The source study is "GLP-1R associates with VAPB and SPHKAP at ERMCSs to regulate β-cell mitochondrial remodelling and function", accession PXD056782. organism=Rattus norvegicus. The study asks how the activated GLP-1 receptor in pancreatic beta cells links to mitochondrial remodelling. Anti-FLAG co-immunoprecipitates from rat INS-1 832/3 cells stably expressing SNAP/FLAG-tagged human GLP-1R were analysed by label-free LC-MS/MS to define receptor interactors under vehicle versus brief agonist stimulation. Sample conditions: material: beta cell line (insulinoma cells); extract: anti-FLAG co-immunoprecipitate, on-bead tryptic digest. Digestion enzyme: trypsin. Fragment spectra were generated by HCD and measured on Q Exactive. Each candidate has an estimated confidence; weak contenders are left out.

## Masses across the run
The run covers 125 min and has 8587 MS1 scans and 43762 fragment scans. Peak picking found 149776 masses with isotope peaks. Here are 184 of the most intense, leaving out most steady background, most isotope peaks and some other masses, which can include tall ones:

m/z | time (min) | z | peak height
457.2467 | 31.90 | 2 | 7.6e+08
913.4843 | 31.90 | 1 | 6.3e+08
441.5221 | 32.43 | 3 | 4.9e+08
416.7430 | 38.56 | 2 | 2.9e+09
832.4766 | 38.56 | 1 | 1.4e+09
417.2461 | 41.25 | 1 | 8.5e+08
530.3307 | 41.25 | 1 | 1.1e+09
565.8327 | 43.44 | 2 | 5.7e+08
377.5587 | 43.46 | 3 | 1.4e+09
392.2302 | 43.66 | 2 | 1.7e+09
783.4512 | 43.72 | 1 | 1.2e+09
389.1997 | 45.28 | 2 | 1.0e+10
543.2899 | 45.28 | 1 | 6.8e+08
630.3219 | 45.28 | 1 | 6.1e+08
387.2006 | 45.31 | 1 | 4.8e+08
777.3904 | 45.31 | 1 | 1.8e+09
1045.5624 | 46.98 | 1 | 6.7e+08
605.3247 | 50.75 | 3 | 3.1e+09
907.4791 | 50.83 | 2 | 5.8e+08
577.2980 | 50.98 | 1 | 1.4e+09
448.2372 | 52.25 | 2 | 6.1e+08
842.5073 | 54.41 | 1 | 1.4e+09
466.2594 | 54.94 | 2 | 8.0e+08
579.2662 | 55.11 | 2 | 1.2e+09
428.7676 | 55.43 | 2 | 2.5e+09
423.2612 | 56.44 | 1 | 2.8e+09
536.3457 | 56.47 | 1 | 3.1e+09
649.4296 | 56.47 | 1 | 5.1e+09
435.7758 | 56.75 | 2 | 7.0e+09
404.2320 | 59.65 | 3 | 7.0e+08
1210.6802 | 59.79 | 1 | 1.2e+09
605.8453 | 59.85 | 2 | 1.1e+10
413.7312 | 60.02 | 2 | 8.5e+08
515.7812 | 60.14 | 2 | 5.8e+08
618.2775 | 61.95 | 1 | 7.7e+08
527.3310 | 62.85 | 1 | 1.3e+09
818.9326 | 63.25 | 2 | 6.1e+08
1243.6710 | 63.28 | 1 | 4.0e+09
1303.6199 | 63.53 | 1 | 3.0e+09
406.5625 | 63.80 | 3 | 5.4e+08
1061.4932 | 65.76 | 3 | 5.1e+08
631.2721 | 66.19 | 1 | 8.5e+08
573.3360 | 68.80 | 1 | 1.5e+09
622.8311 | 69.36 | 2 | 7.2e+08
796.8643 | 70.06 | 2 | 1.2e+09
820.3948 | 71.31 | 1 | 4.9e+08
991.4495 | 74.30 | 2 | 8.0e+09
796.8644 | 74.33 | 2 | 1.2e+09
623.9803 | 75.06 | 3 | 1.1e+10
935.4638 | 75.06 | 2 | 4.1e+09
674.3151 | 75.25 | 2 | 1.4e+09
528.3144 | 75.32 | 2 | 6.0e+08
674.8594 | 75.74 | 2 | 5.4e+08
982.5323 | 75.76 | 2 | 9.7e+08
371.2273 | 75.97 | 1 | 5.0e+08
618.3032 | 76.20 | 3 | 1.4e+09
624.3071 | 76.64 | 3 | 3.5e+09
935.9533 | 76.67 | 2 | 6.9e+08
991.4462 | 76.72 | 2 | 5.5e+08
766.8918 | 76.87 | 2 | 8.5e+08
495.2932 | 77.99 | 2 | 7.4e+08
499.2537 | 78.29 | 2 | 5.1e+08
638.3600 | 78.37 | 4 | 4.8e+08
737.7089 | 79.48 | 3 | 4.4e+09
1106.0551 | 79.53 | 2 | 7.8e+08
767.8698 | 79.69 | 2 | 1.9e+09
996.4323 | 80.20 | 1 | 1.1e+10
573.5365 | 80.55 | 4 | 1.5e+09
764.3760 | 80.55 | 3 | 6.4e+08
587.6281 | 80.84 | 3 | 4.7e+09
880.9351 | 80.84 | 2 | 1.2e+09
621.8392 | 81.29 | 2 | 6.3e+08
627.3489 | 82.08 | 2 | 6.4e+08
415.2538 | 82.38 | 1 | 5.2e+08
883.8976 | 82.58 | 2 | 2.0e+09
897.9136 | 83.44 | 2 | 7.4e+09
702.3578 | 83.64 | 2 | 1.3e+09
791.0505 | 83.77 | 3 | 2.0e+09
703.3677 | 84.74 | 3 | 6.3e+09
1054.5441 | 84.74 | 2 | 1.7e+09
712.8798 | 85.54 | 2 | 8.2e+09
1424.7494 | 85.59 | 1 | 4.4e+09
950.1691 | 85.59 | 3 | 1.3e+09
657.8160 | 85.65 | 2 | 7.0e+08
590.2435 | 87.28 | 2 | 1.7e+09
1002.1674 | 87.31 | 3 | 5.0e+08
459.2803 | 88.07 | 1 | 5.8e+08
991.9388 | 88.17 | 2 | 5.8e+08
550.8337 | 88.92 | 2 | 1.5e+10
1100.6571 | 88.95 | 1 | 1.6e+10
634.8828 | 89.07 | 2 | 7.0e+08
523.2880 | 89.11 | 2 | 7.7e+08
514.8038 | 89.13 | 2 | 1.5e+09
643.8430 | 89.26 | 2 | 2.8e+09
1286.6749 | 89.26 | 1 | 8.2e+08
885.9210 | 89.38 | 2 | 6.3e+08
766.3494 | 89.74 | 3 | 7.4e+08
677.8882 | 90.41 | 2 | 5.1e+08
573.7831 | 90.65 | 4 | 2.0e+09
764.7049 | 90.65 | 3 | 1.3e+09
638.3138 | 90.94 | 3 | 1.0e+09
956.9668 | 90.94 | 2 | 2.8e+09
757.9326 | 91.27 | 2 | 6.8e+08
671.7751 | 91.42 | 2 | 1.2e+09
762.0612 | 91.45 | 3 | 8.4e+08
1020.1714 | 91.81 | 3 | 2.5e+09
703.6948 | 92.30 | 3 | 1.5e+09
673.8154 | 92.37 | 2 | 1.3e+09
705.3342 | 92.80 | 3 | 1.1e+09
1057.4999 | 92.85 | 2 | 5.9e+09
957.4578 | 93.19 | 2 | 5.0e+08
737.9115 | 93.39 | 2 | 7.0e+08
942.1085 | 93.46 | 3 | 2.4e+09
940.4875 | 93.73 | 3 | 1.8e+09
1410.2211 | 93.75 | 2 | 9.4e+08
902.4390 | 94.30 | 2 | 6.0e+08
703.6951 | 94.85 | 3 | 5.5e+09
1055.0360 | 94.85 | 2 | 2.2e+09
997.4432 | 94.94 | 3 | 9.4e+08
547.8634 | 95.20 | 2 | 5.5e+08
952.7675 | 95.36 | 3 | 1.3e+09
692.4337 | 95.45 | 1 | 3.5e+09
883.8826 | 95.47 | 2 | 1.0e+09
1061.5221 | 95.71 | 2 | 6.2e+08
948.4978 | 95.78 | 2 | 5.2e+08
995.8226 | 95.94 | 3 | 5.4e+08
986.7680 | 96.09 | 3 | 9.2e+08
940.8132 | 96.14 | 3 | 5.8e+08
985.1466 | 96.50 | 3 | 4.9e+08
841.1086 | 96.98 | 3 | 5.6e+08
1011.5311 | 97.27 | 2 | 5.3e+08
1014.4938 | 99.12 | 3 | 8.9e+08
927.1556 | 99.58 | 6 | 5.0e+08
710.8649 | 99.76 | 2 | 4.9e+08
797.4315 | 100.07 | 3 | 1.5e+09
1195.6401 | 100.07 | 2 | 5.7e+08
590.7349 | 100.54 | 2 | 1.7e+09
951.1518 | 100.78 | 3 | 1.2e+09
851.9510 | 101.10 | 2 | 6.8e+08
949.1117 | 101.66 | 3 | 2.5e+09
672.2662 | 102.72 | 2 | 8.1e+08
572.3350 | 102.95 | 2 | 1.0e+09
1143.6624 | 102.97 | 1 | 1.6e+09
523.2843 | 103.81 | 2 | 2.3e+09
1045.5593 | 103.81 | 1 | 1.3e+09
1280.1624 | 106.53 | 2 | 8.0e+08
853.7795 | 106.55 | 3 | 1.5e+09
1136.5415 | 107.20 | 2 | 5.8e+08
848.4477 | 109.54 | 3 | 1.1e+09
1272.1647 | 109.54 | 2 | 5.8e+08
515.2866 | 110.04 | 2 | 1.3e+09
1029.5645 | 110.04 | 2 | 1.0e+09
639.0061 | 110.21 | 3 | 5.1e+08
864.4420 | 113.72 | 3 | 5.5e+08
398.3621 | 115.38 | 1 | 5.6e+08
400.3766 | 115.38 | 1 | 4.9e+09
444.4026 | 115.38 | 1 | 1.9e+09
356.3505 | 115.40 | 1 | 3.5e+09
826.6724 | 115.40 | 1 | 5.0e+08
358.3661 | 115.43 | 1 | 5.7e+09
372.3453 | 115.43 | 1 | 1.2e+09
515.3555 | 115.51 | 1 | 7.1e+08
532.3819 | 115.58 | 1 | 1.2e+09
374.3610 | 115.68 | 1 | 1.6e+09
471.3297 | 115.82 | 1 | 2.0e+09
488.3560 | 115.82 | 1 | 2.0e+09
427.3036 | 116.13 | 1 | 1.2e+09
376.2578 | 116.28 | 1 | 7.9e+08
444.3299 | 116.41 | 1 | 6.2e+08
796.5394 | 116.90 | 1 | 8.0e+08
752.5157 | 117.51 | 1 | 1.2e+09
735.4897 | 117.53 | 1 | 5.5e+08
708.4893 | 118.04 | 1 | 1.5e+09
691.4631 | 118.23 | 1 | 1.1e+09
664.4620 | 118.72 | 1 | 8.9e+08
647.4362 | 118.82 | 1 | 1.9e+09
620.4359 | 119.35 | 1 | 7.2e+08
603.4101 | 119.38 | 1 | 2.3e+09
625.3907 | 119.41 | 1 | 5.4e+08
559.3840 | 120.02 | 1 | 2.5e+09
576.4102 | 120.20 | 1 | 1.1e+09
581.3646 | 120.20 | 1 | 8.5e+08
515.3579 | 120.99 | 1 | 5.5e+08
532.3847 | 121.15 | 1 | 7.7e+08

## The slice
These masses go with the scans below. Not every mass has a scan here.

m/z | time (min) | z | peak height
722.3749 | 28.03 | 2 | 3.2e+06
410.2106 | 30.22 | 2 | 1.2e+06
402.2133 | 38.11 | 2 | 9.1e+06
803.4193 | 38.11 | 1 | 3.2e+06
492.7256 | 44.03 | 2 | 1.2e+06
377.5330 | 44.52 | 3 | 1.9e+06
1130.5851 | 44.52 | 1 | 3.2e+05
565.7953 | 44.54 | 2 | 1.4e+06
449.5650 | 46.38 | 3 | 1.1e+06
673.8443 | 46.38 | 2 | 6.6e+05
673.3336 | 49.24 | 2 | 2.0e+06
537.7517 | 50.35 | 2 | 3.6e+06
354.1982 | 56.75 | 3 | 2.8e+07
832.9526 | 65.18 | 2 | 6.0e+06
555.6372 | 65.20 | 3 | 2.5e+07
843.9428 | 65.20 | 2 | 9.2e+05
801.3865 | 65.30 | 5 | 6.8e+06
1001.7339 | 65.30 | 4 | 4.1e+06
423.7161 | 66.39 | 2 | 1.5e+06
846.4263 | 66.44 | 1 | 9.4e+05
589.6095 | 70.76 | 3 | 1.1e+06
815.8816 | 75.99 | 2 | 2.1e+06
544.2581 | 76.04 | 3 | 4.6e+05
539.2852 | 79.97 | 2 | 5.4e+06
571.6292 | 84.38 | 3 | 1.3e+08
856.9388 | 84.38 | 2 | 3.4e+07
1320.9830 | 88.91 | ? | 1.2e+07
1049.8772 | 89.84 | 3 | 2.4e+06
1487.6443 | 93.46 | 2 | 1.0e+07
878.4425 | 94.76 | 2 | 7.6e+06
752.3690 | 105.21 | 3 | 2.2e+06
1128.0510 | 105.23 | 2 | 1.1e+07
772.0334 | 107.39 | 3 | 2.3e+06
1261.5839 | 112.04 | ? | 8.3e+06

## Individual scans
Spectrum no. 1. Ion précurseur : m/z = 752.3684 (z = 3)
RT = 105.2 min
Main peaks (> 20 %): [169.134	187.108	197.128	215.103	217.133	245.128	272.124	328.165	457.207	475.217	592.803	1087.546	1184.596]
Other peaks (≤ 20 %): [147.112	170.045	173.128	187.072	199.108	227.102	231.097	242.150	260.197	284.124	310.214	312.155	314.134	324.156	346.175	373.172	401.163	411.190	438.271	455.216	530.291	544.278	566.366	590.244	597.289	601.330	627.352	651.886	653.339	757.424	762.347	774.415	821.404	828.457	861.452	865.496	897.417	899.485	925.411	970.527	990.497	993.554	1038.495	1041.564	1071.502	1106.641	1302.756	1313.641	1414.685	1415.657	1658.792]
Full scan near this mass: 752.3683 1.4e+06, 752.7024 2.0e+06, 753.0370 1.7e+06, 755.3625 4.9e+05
Peak annotations: y1 = 147.112; internal-PV-CO = 169.134; internal-GE = 187.072; a2 = 187.108; internal-PV = 197.128; internal-EP-CO = 199.108; b2 = 215.103; internal-PF-CO = 217.133; internal-EP = 227.102; internal-TE = 231.097; internal-PF = 245.128; y2 = 260.197; b3 = 272.124; internal-GEP = 284.124; internal-PES = 314.134; internal-EPP = 324.156; internal-PFT-H2O = 328.165; internal-PFT = 346.175; a4 = 373.172; b4 = 401.163; internal-PPES = 411.190; internal-PFTE = 475.217; y9^2 = 544.278; y10^2 = 592.803; b6 = 597.289; y5 = 627.352; y6 = 774.415; y14-NH3^2 = 821.404; y7 = 861.452; y8 = 990.497; b10 = 1071.502; y9 = 1087.546; y10 = 1184.596; y11 = 1313.641; y12 = 1414.685; y14 = 1658.792
Proposed peptides:
  DVGEPVPFTEPPESFGFYIK (very strong, 99%)

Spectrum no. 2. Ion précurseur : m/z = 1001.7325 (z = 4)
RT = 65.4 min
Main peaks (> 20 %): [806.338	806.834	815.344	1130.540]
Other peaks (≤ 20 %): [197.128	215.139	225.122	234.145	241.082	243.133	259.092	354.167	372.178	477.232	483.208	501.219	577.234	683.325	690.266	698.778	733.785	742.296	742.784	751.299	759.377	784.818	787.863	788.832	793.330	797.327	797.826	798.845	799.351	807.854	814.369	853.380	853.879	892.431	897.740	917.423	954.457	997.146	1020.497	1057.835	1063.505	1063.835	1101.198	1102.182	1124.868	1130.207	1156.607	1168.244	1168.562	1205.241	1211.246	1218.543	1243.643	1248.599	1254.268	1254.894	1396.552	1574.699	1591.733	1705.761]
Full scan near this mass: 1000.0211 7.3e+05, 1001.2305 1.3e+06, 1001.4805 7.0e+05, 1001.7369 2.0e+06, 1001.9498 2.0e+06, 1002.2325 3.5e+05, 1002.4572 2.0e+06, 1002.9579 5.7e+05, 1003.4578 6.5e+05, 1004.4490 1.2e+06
Peak annotations: a2 = 215.139; b2-H2O = 225.122; b2 = 243.133; b3-H2O = 354.167; b3 = 372.178; b4-H2O = 483.208; b4 = 501.219; b6-H2O = 683.325; y15^2 = 853.380; y15^2 iso1 = 853.879; y8 = 892.431; y16^2 = 917.423; y29^3 = 1020.497; y30^3 = 1063.505; y30^3 iso1 = 1063.835; y31^3 = 1101.198; y32^3 = 1130.207; y32^3 iso1 = 1130.540; y15 = 1705.761
Proposed peptides:
  ELEELSLEAQGIGADRDAATVKPTENNEEESASKQDK with an M+2 precursor (strong, 85%)

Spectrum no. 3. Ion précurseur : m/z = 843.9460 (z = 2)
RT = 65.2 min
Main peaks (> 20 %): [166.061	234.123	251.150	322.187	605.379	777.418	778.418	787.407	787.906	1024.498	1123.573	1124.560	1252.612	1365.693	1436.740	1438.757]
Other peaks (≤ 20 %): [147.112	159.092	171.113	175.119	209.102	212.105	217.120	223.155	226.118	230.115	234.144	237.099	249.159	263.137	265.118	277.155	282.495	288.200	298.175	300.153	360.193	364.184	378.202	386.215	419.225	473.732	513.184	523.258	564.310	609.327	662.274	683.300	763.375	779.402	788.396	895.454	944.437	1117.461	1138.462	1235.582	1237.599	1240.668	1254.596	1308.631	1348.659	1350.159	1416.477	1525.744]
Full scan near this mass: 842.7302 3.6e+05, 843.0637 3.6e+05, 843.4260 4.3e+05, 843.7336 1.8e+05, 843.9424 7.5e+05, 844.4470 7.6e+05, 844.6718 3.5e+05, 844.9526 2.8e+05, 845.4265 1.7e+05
Peak annotations: y1 = 147.112; internal-HA = 209.102; y2-NH3 = 217.120; a2 = 223.155; y2 = 234.144; b2 = 251.150; internal-E[Cation:Na]L = 265.118; b3 = 322.187; internal-VE[Cation:Na]L = 364.184; y4 = 419.225; b5 = 564.310; y14^2 = 787.407; y14^2 iso1 = 787.906; y9 = 1024.498; y10 = 1123.573; y11-NH3 = 1235.582; y11 = 1252.612; y12-NH3 = 1348.659; y12 = 1365.693; y13 = 1436.740
Proposed peptides:
  IHALEVELQNVGQSK with a sodium ion in place of a proton (+21.982 Da) (unlocalised) (strong, 90%)

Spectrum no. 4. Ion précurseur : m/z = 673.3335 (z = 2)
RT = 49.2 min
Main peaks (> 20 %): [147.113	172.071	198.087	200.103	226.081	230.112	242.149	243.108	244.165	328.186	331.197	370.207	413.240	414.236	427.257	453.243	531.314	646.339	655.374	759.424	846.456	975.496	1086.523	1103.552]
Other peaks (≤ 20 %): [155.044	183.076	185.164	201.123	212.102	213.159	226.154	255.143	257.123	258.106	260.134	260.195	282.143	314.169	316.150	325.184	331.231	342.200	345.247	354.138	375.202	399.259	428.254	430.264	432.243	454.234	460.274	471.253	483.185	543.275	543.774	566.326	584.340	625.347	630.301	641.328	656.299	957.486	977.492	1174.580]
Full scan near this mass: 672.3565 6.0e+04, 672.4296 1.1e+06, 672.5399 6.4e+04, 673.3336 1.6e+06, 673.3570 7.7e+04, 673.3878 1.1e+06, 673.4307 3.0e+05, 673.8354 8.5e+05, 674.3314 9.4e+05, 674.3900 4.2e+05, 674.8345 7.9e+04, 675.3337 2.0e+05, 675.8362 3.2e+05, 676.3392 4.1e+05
Peak annotations: y1 = 147.113; b2-NH3 = 155.044; b2 = 172.071; internal-AQ = 200.103; internal-SL = 201.123; b3-NH3 = 226.081; y2-H2O = 226.154; internal-QE-CO = 230.112; b3 = 243.108; y2 = 244.165; internal-QE = 258.106; y3-NH3 = 314.169; internal-SLD = 316.150; y3 = 331.197; b4-NH3 = 354.138; y4-NH3 = 413.240; y4 = 430.264; b5-NH3 = 483.185; y5 = 531.314; y10-H2O^2 = 543.275; y6 = 646.339; y7 = 759.424; y8 = 846.456; y9-H2O = 957.486; y9 = 975.496; y10-NH3 = 1086.523; y10 = 1103.552
Proposed peptides:
  GNAQESLDTVSPK (very strong, 99%)

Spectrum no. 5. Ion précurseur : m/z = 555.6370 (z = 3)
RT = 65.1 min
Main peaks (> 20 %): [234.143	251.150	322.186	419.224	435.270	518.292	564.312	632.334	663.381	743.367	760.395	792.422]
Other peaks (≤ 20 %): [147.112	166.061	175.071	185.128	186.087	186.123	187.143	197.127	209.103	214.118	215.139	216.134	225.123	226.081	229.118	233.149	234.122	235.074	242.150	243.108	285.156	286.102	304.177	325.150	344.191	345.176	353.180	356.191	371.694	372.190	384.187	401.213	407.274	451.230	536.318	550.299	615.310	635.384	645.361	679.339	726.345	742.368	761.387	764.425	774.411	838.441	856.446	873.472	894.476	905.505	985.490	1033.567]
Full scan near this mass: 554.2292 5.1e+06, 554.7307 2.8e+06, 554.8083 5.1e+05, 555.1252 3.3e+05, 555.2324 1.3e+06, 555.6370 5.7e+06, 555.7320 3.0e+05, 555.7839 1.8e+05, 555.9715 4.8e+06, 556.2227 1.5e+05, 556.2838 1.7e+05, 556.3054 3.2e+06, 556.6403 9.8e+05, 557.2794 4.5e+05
Relative to scan 3, this peptide measures about 21.99 Da lighter. Recurring here: scan 3's b2, b3, b5, y1, y2 and y4.
Peak annotations: y1 = 147.112; internal-AL = 185.128; internal-GQ = 186.087; internal-NV-CO = 186.123; internal-HA = 209.103; internal-NV = 214.118; y2-H2O = 216.134; internal-EV = 229.118; y2 = 234.143; internal-LQ = 242.150; internal-QN = 243.108; b2 = 251.150; internal-VGQ = 285.156; b3-H2O = 304.177; b3 = 322.186; y3-H2O = 344.191; y3-NH3 = 345.176; internal-LQN = 356.191; y7-H2O^2 = 371.694; y7-NH3^2 = 372.190; y4-H2O = 401.213; a4 = 407.274; y4 = 419.224; b4 = 435.270; internal-HALE = 451.230; y5 = 518.292; a5 = 536.318; b5 = 564.312; y6-NH3 = 615.310; y6 = 632.334; a6 = 635.384; b6 = 663.381; y7-NH3 = 743.367; y7 = 760.395; a7 = 764.425; b7-H2O = 774.411; b7 = 792.422; y8-NH3 = 856.446; y8 = 873.472; b8 = 905.505; y9-NH3 = 985.490; b9 = 1033.567
Proposed peptides:
  IHALEVELQNVGQSK (very strong, 99%)

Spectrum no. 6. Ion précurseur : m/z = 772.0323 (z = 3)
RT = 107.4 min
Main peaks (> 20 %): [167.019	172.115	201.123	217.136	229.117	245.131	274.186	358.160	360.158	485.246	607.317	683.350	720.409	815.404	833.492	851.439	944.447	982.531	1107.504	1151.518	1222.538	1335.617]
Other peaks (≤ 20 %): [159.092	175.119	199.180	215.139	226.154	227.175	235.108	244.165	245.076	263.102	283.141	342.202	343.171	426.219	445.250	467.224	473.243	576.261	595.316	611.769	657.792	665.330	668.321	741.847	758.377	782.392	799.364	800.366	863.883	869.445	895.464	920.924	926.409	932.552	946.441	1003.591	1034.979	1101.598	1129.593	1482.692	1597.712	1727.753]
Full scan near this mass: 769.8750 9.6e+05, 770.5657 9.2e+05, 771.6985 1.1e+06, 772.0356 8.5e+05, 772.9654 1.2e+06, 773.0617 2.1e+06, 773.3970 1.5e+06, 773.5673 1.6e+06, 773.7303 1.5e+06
Peak annotations: y1 = 175.119; internal-LL-CO = 199.180; internal-LD-CO = 201.123; a2 = 217.136; internal-LL = 227.175; internal-LD = 229.117; internal-DF-CO = 235.108; internal-ED = 245.076; b2 = 245.131; internal-DF = 263.102; internal-LDL = 342.202; internal-LED = 358.160; b3 = 360.158; a4 = 445.250; y3 = 467.224; b4 = 473.243; y4 = 595.316; y9^2 = 611.769; y10^2 = 668.321; y11^2 = 741.847; y5 = 758.377; y12^2 = 799.364; y6 = 815.404; y13^2 = 863.883; y7 = 944.447; y8 = 1107.504; y9 = 1222.538; y10 = 1335.617; y11 = 1482.692; y12 = 1597.712
Proposed peptides:
  MLDLLEDFLDYEGYKYER with an M+2 precursor (very strong, 99%)

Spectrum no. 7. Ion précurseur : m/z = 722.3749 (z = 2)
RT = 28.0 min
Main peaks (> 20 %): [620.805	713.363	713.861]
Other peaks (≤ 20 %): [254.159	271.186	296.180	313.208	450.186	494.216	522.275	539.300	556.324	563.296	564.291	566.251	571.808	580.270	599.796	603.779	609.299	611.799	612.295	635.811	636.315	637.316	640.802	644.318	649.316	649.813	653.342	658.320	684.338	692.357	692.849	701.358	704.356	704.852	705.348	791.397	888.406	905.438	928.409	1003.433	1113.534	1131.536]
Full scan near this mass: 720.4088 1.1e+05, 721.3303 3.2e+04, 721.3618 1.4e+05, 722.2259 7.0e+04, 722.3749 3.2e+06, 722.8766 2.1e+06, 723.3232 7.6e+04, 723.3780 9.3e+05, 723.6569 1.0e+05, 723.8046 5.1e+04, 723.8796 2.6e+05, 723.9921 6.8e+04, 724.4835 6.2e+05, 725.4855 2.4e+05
Peak annotations: internal-RP = 254.159; b2-NH3 = 296.180; b2 = 313.208; b4-NH3 = 522.275; b4 = 539.300; y5 = 566.251; b10-H2O^2 = 611.799; b10-NH3^2 = 612.295; b10^2 = 620.805; y11-NH3^2 = 635.811; b5-NH3 = 636.315; b11-NH3^2 = 640.802; y11^2 = 644.318; b11^2 = 649.316; b11^2 iso1 = 649.813; b5 = 653.342; p-H2O^2 = 713.363; p-NH3^2 = 713.861; y7 = 791.397; y8-NH3 = 888.406; y8 = 905.438; y10 = 1131.536
Proposed peptides:
  RRPENPKPQDGK + a sodium ion in place of a proton (+21.982 Da) (site open) (strong, 90%)

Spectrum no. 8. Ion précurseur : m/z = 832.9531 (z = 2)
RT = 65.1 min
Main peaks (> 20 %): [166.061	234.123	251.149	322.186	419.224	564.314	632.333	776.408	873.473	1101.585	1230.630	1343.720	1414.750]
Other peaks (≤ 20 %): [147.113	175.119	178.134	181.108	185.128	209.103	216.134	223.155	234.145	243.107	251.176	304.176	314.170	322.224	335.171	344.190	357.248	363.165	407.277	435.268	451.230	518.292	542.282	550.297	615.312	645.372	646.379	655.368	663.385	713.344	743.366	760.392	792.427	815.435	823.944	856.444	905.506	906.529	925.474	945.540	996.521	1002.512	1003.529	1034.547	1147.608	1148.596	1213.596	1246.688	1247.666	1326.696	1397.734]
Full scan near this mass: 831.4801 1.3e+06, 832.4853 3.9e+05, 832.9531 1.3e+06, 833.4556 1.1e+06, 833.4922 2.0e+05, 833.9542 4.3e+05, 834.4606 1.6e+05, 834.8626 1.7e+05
Same neutral mass as scan 5, in a different charge state and at about the same time. Recurring here: scan 5's b8, y1, y2, y4, y5, y6, y7 and y8.
Peak annotations: y1 = 147.113; internal-HA-CO = 181.108; internal-AL = 185.128; internal-HA = 209.103; y2-H2O = 216.134; a2 = 223.155; y2 = 234.145; internal-QN = 243.107; b2 = 251.149; b3-H2O = 304.176; internal-ALE = 314.170; b3 = 322.186; y3-H2O = 344.190; a4 = 407.277; y4 = 419.224; b4 = 435.268; internal-HALE = 451.230; y5 = 518.292; b5 = 564.314; y6-NH3 = 615.312; y6 = 632.333; b6-H2O = 645.372; b6 = 663.385; y7-NH3 = 743.366; y7 = 760.392; y14^2 = 776.408; b7 = 792.427; p-H2O^2 = 823.944; y8-NH3 = 856.444; y8 = 873.473; b8 = 905.506; y9 = 1002.512; y10 = 1101.585; b10 = 1147.608; y11-NH3 = 1213.596; y11 = 1230.630; b11 = 1246.688; y12-NH3 = 1326.696; y12 = 1343.720; y13-NH3 = 1397.734; y13 = 1414.750
Proposed peptides:
  IHALEVELQNVGQSK (very strong, 99%)

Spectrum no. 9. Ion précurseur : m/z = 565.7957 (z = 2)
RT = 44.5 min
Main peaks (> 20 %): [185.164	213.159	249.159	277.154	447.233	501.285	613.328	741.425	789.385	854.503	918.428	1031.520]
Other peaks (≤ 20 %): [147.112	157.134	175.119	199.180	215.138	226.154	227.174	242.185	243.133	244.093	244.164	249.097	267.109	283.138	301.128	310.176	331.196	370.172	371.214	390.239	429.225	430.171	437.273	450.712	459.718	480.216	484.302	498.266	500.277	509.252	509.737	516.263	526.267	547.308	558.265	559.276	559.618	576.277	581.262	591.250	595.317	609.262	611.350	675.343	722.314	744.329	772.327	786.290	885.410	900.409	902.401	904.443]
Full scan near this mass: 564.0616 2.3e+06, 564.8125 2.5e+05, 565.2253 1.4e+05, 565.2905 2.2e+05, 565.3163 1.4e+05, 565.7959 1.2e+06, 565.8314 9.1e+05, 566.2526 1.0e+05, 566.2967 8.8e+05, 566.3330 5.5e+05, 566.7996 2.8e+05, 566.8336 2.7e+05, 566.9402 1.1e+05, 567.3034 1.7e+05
Peak annotations: y1 = 147.112; a2 = 185.164; b2 = 213.159; y2 = 310.176; y3-H2O = 429.225; internal-EHY = 430.171; y3 = 447.233; y7-H2O^2 = 450.712; y7^2 = 459.718; internal-NVEH = 480.216; y8^2 = 516.263; y4-H2O = 558.265; y4 = 576.277; y5 = 675.343; y6 = 789.385; y7 = 918.428; y8 = 1031.520
Proposed peptides:
  VLENVEHYK (very strong, 99%)

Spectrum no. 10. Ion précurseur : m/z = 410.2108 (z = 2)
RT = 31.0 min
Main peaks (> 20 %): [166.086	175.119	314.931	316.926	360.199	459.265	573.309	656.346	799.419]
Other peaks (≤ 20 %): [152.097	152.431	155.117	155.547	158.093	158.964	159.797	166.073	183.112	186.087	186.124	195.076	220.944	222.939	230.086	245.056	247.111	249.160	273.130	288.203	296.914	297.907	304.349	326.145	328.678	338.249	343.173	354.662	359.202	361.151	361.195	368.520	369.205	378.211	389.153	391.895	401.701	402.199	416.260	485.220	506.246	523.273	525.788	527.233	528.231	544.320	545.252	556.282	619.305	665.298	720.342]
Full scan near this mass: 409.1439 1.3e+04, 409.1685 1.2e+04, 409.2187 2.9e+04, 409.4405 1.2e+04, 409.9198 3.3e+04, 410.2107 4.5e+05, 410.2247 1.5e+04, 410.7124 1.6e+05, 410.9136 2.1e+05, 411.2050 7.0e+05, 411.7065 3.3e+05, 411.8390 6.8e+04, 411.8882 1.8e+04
Peak annotations: y1-NH3 = 158.093; y1 = 175.119; b2-CH4SO = 183.112; b2 = 247.111; y3-NH3 = 343.173; y3 = 360.199; b3 = 361.151; p-CH4SO^2 = 378.211; p-NH3^2 = 401.701; y4 = 459.265; y5-NH3 = 556.282; y5 = 573.309; y6-CH4SO = 656.346; y6 = 720.342
Proposed peptides:
  VM[Oxidation]NVGQR (very strong, 99%)

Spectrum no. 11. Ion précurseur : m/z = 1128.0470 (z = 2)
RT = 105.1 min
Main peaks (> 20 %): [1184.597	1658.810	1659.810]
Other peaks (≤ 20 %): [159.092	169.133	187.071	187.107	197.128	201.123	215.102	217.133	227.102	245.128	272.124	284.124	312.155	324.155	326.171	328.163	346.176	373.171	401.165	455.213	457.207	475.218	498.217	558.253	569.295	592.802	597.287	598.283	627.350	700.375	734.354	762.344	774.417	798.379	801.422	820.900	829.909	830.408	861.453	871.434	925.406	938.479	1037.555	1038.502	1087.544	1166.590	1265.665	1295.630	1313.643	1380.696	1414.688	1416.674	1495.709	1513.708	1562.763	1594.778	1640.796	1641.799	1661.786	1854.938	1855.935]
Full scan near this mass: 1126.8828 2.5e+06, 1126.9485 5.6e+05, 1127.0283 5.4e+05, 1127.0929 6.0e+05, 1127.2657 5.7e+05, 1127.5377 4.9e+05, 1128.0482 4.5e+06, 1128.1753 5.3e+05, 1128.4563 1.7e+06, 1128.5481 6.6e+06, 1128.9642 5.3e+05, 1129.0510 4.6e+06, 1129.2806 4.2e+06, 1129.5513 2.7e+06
The same neutral mass as scan 1, at another charge and at about the same time. Recurring here: scan 1's y6, y7, y9, y10, y10^2, y11, y12 and y14.
Peak annotations: internal-PV-CO = 169.133; internal-GE = 187.071; a2 = 187.107; internal-PV = 197.128; b2 = 215.102; internal-PF-CO = 217.133; internal-EP = 227.102; internal-PF = 245.128; b3 = 272.124; internal-GEP = 284.124; internal-EPP = 324.155; internal-EPV = 326.171; internal-PFT-H2O = 328.163; internal-PFT = 346.176; a4 = 373.171; b4 = 401.165; internal-PFTE = 475.218; b5 = 498.217; internal-PPESF = 558.253; a6 = 569.295; y10^2 = 592.802; b6 = 597.287; y5 = 627.350; y6 = 774.417; y14-H2O^2 = 820.900; y14^2 = 829.909; y14^2 iso1 = 830.408; y7 = 861.453; y9 = 1087.544; y10-H2O = 1166.590; y10 = 1184.597; y11-H2O = 1295.630; y11 = 1313.643; y12 = 1414.688; y14-H2O = 1640.796; y14-H2O iso1 = 1641.799; y14 = 1658.810; y14 iso1 = 1659.810; y16 = 1854.938; y16 iso1 = 1855.935
Proposed peptides:
  DVGEPVPFTEPPESFGFYIK (very strong, 99%)

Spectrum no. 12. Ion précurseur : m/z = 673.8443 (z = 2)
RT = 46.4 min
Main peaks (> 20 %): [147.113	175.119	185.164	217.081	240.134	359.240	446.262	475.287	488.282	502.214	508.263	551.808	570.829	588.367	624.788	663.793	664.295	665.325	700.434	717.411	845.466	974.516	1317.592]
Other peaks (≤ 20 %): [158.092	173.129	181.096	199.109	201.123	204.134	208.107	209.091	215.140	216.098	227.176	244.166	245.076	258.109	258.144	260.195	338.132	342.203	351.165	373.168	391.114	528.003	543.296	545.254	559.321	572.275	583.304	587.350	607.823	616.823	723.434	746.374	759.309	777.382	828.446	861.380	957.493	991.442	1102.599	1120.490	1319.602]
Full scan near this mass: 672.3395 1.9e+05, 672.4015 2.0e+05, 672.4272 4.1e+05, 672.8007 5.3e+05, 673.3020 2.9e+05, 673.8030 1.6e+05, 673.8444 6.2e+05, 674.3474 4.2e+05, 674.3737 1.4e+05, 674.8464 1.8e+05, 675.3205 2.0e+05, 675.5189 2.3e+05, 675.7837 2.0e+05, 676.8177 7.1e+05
Peak annotations: y1 = 147.113; a2 = 217.081; b2 = 245.076; y2 = 260.195; b3 = 373.168; y4 = 475.287; b4 = 502.214; y9-NH3^2 = 543.296; y9^2 = 551.808; y5 = 588.367; y10-NH3^2 = 607.823; p-NH3^2 = 665.325; y6 = 717.411; b6 = 759.309; y7-NH3 = 828.446; y7 = 845.466; y8-NH3 = 957.493; y8 = 974.516; y9 = 1102.599
Proposed peptides:
  DEKEQELNTLK (very strong, 99%)

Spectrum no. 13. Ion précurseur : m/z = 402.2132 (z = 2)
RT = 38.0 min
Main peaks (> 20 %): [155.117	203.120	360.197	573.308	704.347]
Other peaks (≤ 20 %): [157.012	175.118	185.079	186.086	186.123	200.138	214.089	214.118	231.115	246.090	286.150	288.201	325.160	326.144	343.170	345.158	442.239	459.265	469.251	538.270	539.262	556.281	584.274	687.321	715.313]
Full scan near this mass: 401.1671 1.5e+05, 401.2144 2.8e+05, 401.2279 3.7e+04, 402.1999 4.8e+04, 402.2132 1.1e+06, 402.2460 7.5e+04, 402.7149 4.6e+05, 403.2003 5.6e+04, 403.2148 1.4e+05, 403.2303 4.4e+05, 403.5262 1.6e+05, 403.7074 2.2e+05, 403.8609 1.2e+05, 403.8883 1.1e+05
Compared with scan 10, the neutral mass is about 16.00 Da lighter. The peaks in common include scan 10's y1, y3, y4 and y5. Shifted by that mass: scan 10's b2 to 231.115, b3 to 345.158, y6 to 704.347.
Peak annotations: y1 = 175.118; internal-GQ = 186.086; internal-NV-CO = 186.123; a2 = 203.120; internal-NV = 214.118; b2 = 231.115; internal-MN = 246.090; y2-NH3 = 286.150; y3-NH3 = 343.170; b3 = 345.158; y3 = 360.197; y4-NH3 = 442.239; y4 = 459.265; y5-NH3 = 556.281; y5 = 573.308; y6-NH3 = 687.321; y6 = 704.347
Proposed peptides:
  VMNVGQR (very strong, 99%)

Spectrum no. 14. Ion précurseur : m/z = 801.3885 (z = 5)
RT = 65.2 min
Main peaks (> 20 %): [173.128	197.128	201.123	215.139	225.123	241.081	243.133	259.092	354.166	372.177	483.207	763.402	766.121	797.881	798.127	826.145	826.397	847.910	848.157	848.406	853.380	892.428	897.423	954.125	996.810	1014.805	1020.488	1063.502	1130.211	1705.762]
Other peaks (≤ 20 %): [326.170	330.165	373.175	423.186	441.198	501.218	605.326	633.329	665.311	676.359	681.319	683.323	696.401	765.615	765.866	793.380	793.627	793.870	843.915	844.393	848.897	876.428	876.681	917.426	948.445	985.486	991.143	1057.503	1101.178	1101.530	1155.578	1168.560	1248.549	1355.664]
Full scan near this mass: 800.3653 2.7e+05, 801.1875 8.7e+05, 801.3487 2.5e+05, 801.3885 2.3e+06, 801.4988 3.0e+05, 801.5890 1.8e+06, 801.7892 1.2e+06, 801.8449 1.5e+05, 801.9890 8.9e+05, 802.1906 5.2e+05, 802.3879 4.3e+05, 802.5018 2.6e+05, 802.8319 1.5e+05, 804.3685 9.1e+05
Peak annotations: internal-LS-CO = 173.128; internal-LS = 201.123; a2 = 215.139; b2-H2O = 225.123; internal-EE-H2O = 241.081; b2 = 243.133; internal-EE = 259.092; internal-ELS = 330.165; b3-H2O = 354.166; b3 = 372.177; y3-NH3 = 373.175; b4-H2O = 483.207; b4 = 501.218; y5 = 605.326; y6 = 676.359; b6-H2O = 683.323; y7 = 763.402; b16-NH3^2 = 847.910; b16-NH3^2 iso1 = 848.406; y15^2 = 853.380; y8 = 892.428; y25^3 = 897.423; y16^2 = 917.426; y27^3 = 954.125; y28^3 = 996.810; y29^3 = 1020.488; y30^3 = 1063.502; y32^3 = 1130.211; y15 = 1705.762
Proposed peptides:
  ELEELSLEAQGIGADRDAATVKPTENNEEESASKQDK with an M+1 precursor (strong, 90%)

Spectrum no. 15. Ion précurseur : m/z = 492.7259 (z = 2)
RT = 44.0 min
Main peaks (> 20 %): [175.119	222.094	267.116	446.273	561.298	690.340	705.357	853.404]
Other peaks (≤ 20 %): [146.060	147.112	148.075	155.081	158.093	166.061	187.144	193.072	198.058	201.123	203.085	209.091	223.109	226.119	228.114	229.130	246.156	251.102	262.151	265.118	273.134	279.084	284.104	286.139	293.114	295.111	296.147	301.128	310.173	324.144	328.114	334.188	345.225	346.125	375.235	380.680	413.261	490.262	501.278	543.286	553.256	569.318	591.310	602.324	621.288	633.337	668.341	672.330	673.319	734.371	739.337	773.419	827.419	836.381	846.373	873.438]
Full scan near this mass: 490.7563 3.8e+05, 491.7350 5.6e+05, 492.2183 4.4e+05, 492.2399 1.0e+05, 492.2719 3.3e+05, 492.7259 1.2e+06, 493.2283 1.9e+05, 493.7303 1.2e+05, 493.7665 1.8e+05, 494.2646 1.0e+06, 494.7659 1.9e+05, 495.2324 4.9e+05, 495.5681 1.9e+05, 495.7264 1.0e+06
Peak annotations: y1-NH3 = 158.093; y1 = 175.119; internal-TV = 201.123; y2-NH3 = 229.130; y2 = 246.156; internal-YE-CO = 265.118; a2 = 267.116; internal-YE = 293.114; b2 = 295.111; internal-EDT-H2O = 328.114; y3 = 345.225; internal-EDT = 346.125; y4 = 446.273; y5-H2O = 543.286; y5 = 561.298; y6-H2O = 672.330; y6-NH3 = 673.319; y6 = 690.340; y7-NH3 = 836.381; y7 = 853.404
Proposed peptides:
  MYEDTVAR (very strong, 99%)

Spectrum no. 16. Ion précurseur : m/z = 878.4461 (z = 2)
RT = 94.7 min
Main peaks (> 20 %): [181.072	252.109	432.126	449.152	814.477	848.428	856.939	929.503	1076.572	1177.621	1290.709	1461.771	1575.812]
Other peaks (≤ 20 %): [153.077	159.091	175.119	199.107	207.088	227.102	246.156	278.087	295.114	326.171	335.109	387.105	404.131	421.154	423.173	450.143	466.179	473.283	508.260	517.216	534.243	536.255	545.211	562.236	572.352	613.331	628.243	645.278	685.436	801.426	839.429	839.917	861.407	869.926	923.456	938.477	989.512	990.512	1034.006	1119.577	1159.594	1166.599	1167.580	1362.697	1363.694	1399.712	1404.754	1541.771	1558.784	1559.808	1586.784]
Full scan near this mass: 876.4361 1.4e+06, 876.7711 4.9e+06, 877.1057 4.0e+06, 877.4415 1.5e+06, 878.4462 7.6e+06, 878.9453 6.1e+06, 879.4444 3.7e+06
Peak annotations: a1 = 153.077; y1 = 175.119; b1 = 181.072; y2 = 246.156; b2-NH3 = 278.087; b2 = 295.114; b3-NH3 = 335.109; b4-NH3 = 449.152; b4 = 466.179; y4 = 473.283; b5-NH3 = 562.236; y5 = 572.352; y6 = 685.436; y7 = 814.477; p-NH3^2 = 869.926; y8 = 929.503; y9 = 1076.572; y10 = 1177.621; y11 = 1290.709; y12 = 1404.754; y13 = 1461.771; y14-NH3 = 1558.784; y14 = 1575.812
Proposed peptides:
  [Carbamyl]-HNGNITFDEIVNIAR (strong, 90%)

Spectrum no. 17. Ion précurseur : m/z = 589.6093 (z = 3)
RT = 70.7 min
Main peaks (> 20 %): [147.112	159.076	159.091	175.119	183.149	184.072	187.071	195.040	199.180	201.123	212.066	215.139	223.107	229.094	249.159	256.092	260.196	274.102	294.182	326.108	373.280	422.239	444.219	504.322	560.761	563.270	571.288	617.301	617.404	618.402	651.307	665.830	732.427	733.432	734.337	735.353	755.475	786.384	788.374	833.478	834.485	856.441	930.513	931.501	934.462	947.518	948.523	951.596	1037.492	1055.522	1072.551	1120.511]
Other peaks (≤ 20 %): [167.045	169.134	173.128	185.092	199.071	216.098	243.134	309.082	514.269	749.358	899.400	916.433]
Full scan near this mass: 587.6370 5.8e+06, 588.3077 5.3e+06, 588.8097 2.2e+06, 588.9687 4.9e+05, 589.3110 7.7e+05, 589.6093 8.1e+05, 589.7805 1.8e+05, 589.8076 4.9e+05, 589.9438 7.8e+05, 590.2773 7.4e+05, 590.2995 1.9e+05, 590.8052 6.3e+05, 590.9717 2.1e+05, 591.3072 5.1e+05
Peak annotations: y1 = 147.112; a2 = 159.076; b2 = 187.071; b3-H2O = 256.092; b3 = 274.102; y2 = 294.182; y4 = 422.239; y10^2 = 560.761; y11^2 = 617.301; y6 = 651.307; y12^2 = 665.830; y7 = 788.374; y8-NH3 = 899.400; y8 = 916.433; y10 = 1120.511
Proposed peptides:
  DASYPLGFQHNDGAFK (very strong, 99%)

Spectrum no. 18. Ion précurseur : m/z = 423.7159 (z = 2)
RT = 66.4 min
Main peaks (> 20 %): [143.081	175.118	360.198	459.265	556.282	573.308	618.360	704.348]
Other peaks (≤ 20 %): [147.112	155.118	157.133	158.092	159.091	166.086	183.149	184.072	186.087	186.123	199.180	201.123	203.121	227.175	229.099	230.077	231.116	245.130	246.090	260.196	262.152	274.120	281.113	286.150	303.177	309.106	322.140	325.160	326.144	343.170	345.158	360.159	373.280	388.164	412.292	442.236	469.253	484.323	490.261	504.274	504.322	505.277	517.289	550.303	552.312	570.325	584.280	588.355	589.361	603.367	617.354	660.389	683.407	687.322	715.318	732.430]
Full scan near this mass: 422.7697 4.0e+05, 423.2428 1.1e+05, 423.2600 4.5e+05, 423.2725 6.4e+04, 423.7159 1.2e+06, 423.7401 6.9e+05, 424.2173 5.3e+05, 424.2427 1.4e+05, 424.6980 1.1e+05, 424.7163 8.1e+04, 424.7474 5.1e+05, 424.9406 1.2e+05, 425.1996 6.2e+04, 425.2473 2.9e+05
Compared with scan 13, the neutral mass is about 43.01 Da heavier. Recurring here: that scan's y1, y3, y4, y5 and y6. Moved by the same mass: that scan's b2 to 274.120, b3 to 388.164.
Peak annotations: b1 = 143.081; y1-NH3 = 158.092; y1 = 175.118; internal-GQ = 186.087; internal-MN = 246.090; b2 = 274.120; y2-NH3 = 286.150; y2 = 303.177; y3-NH3 = 343.170; internal-MNV = 345.158; y3 = 360.198; b3 = 388.164; y4-NH3 = 442.236; y4 = 459.265; y5-NH3 = 556.282; y5 = 573.308; y6-NH3 = 687.322; y6 = 704.348
Proposed peptides:
  [Carbamyl]-VMNVGQR (strong, 90%)

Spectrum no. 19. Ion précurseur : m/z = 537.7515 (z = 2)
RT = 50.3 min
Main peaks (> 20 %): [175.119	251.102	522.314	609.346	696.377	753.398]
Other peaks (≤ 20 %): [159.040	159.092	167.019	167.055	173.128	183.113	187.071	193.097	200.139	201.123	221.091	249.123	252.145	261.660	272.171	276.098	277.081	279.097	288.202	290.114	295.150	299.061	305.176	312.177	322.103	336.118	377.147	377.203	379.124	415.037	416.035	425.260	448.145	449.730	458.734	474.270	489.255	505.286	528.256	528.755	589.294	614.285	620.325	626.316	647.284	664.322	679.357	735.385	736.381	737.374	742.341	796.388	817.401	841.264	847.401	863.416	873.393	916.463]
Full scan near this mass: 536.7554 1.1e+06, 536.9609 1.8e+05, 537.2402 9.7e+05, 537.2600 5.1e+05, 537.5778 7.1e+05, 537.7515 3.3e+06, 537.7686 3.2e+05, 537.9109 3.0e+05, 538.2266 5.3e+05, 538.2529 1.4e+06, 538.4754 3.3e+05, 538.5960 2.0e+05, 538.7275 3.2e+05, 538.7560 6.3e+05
Peak annotations: b1 = 159.040; y1 = 175.119; internal-YG-CO = 193.097; internal-YG = 221.091; y4^2 = 261.660; y2-NH3 = 295.150; y5^2 = 305.176; y2 = 312.177; b2 = 322.103; y7^2 = 377.203; b3 = 379.124; y3 = 425.260; b4-H2O = 448.145; y8-H2O^2 = 449.730; y8^2 = 458.734; y4-NH3 = 505.286; y4 = 522.314; y5 = 609.346; y6-NH3 = 679.357; y6 = 696.377; y7-H2O = 735.385; y7 = 753.398; y8 = 916.463
Proposed peptides:
  [Carbamyl]-DYGSSPLHR (strong, 90%)

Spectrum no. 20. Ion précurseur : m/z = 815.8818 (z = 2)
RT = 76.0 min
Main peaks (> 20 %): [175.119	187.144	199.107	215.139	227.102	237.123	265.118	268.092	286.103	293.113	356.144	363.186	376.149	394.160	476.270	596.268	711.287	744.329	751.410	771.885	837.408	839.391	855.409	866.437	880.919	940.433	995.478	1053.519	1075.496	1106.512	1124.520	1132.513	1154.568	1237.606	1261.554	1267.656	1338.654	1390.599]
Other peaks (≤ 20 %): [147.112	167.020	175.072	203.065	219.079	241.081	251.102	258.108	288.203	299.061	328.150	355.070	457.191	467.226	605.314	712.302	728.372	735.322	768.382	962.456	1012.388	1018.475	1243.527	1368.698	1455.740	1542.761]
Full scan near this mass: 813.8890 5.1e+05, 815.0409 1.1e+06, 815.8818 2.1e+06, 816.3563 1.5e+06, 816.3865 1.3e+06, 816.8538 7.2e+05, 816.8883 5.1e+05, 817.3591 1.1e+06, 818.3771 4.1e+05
Peak annotations: y1 = 175.119; a2 = 265.118; y2 = 288.203; b2 = 293.113; b3-H2O = 376.149; b3 = 394.160; y6 = 751.410; y7 = 866.437; y8 = 995.478; y9-H2O = 1106.512; y9 = 1124.520; y10 = 1237.606; y11 = 1338.654
Proposed peptides:
  YETLEEDSNYVLR (very strong, 99%)

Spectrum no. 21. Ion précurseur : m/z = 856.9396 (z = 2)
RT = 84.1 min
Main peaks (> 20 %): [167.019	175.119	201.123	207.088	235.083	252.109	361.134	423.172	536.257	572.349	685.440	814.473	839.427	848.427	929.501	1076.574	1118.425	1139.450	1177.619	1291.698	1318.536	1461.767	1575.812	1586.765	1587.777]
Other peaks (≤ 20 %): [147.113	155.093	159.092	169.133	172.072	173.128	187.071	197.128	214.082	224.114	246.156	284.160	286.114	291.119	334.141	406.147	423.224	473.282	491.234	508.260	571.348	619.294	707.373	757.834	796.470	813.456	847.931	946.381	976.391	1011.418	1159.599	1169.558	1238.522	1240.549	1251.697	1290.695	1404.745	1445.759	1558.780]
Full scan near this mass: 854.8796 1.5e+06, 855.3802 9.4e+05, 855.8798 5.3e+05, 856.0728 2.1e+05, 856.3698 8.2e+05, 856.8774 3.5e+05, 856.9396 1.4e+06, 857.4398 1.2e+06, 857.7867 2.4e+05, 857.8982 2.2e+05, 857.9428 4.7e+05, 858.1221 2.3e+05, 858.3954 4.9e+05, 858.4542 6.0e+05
Against scan 16, the neutral mass is about 43.01 Da lighter. Shared peaks include that scan's y7, y8, y9, y10, y11, y12, y13 and y14. Shifted by that mass: scan 16's b4 to 423.172.
Peak annotations: internal-NG = 172.072; y1 = 175.119; a2 = 224.114; b2-NH3 = 235.083; y2 = 246.156; b2 = 252.109; internal-NGN = 286.114; b3-H2O = 291.119; b4-NH3 = 406.147; b4 = 423.172; y4 = 473.282; a5 = 508.260; b5 = 536.257; y5 = 572.349; b6-H2O = 619.294; y6 = 685.440; y7-H2O = 796.470; y7 = 814.473; p-H2O^2 = 847.931; p-NH3^2 = 848.427; y8 = 929.501; b9-NH3 = 1011.418; y9 = 1076.574; y10-H2O = 1159.599; y10 = 1177.619; y11 = 1290.695; y11 iso1 = 1291.698; y12 = 1404.745; y13 = 1461.767; y14-NH3 = 1558.780; y14 = 1575.812
Proposed peptides:
  HNGNITFDEIVNIAR (very strong, 99%)

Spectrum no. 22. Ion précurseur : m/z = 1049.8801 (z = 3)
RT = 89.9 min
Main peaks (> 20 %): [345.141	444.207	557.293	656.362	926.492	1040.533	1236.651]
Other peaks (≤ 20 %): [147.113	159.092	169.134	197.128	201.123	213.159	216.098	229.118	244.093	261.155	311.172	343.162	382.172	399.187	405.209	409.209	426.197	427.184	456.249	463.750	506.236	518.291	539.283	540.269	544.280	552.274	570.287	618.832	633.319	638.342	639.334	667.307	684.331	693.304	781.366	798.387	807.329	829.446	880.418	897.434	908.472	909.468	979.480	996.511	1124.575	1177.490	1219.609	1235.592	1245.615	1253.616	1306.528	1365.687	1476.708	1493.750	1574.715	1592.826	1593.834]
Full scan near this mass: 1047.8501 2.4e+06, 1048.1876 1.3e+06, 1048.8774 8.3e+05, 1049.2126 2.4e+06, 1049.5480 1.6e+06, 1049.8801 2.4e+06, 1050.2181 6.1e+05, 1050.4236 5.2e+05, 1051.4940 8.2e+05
Peak annotations: y1 = 147.113; internal-VP-CO = 169.134; internal-VP = 197.128; internal-TV = 201.123; internal-VL = 213.159; b2 = 216.098; internal-EV = 229.118; internal-NE = 244.093; y2 = 261.155; internal-PVN = 311.172; internal-NEV = 343.162; b3 = 345.141; y4 = 405.209; internal-PPVD = 409.209; b4-H2O = 426.197; b4-NH3 = 427.184; b4 = 444.207; y9^2 = 463.750; y5 = 518.291; b5-H2O = 539.283; b5-NH3 = 540.269; b5 = 557.293; internal-PTNGTV = 570.287; y12^2 = 618.832; y6 = 633.319; b6-H2O = 638.342; b6-NH3 = 639.334; b6 = 656.362; y8 = 829.446; y9-H2O = 908.472; y9-NH3 = 909.468; y9 = 926.492; y10 = 1040.533; y12 = 1236.651; y13 = 1365.687; y14 = 1493.750; y15 = 1592.826; y15 iso1 = 1593.834
Proposed peptides:
  TNEVLVPTNGTVNNVVQEPVNPPVDISGNK with an M+3 precursor (moderate, 65%)
  TNEVLVPTN[Deamidated]GTVNNVVQEPVNPPVDISGNK with an M+2 precursor (very weak, 25%)
  TNEVLVPTNGTVN[Deamidated]NVVQEPVNPPVDISGNK with an M+2 precursor (very weak, 5%)

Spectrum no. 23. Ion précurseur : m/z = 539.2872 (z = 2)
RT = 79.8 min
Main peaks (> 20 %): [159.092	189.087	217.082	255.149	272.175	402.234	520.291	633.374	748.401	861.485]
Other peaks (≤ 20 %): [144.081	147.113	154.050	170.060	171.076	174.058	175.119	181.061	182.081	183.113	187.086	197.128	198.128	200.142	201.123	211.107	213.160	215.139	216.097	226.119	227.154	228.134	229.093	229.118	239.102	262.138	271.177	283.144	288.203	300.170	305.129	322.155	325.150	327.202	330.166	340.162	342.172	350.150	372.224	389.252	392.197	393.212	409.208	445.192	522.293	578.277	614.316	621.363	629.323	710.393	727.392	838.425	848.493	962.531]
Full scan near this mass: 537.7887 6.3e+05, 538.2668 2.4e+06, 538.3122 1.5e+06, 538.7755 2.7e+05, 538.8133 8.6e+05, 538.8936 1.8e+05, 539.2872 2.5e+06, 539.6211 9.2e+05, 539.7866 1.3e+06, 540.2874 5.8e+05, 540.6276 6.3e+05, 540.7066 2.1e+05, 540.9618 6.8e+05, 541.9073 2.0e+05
Peak annotations: y1 = 175.119; a2 = 189.087; internal-TI-H2O = 197.128; internal-ID-CO = 201.123; internal-TI = 215.139; b2 = 217.082; internal-ID = 229.118; y2-NH3 = 271.177; y2 = 288.203; b3 = 330.166; y3-NH3 = 372.224; y3 = 389.252; b4 = 445.192; y4 = 520.291; y5 = 633.374; y6 = 748.401; y7 = 861.485
Proposed peptides:
  SEIDLMTIR (strong, 90%)

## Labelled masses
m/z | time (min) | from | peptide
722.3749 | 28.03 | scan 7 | RRPENPKPQDGK and a sodium ion in place of a proton (+21.982 Da), position not fixed by the fragments
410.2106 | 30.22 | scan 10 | VM[Oxidation]NVGQR
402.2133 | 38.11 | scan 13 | VMNVGQR
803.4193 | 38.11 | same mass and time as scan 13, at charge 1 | VMNVGQR
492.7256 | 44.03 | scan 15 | MYEDTVAR
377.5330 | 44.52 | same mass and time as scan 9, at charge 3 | VLENVEHYK
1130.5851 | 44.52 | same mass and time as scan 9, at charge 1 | VLENVEHYK
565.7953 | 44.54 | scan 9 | VLENVEHYK
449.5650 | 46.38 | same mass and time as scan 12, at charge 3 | DEKEQELNTLK
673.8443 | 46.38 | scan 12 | DEKEQELNTLK
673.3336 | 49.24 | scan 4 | GNAQESLDTVSPK
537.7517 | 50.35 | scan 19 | [Carbamyl]-DYGSSPLHR
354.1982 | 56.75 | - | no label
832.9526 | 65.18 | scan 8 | IHALEVELQNVGQSK
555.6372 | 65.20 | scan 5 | IHALEVELQNVGQSK
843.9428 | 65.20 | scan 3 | IHALEVELQNVGQSK with a sodium ion in place of a proton (+21.982 Da); the site is not settled
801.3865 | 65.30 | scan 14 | ELEELSLEAQGIGADRDAATVKPTENNEEESASKQDK with an M+1 precursor
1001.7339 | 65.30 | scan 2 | ELEELSLEAQGIGADRDAATVKPTENNEEESASKQDK with an M+2 precursor
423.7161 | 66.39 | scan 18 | [Carbamyl]-VMNVGQR
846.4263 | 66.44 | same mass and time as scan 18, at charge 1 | [Carbamyl]-VMNVGQR
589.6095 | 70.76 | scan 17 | DASYPLGFQHNDGAFK
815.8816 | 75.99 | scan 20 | YETLEEDSNYVLR
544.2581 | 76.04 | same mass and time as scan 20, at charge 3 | YETLEEDSNYVLR
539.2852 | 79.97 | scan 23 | SEIDLMTIR
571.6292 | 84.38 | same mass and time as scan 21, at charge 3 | HNGNITFDEIVNIAR
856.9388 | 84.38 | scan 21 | HNGNITFDEIVNIAR
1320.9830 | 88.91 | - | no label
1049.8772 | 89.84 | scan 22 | TNEVLVPTNGTVNNVVQEPVNPPVDISGNK with an M+3 precursor (uncertain)
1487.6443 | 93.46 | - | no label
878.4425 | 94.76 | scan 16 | [Carbamyl]-HNGNITFDEIVNIAR
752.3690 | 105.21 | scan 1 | DVGEPVPFTEPPESFGFYIK
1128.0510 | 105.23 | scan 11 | DVGEPVPFTEPPESFGFYIK
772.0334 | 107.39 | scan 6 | MLDLLEDFLDYEGYKYER with an M+2 precursor
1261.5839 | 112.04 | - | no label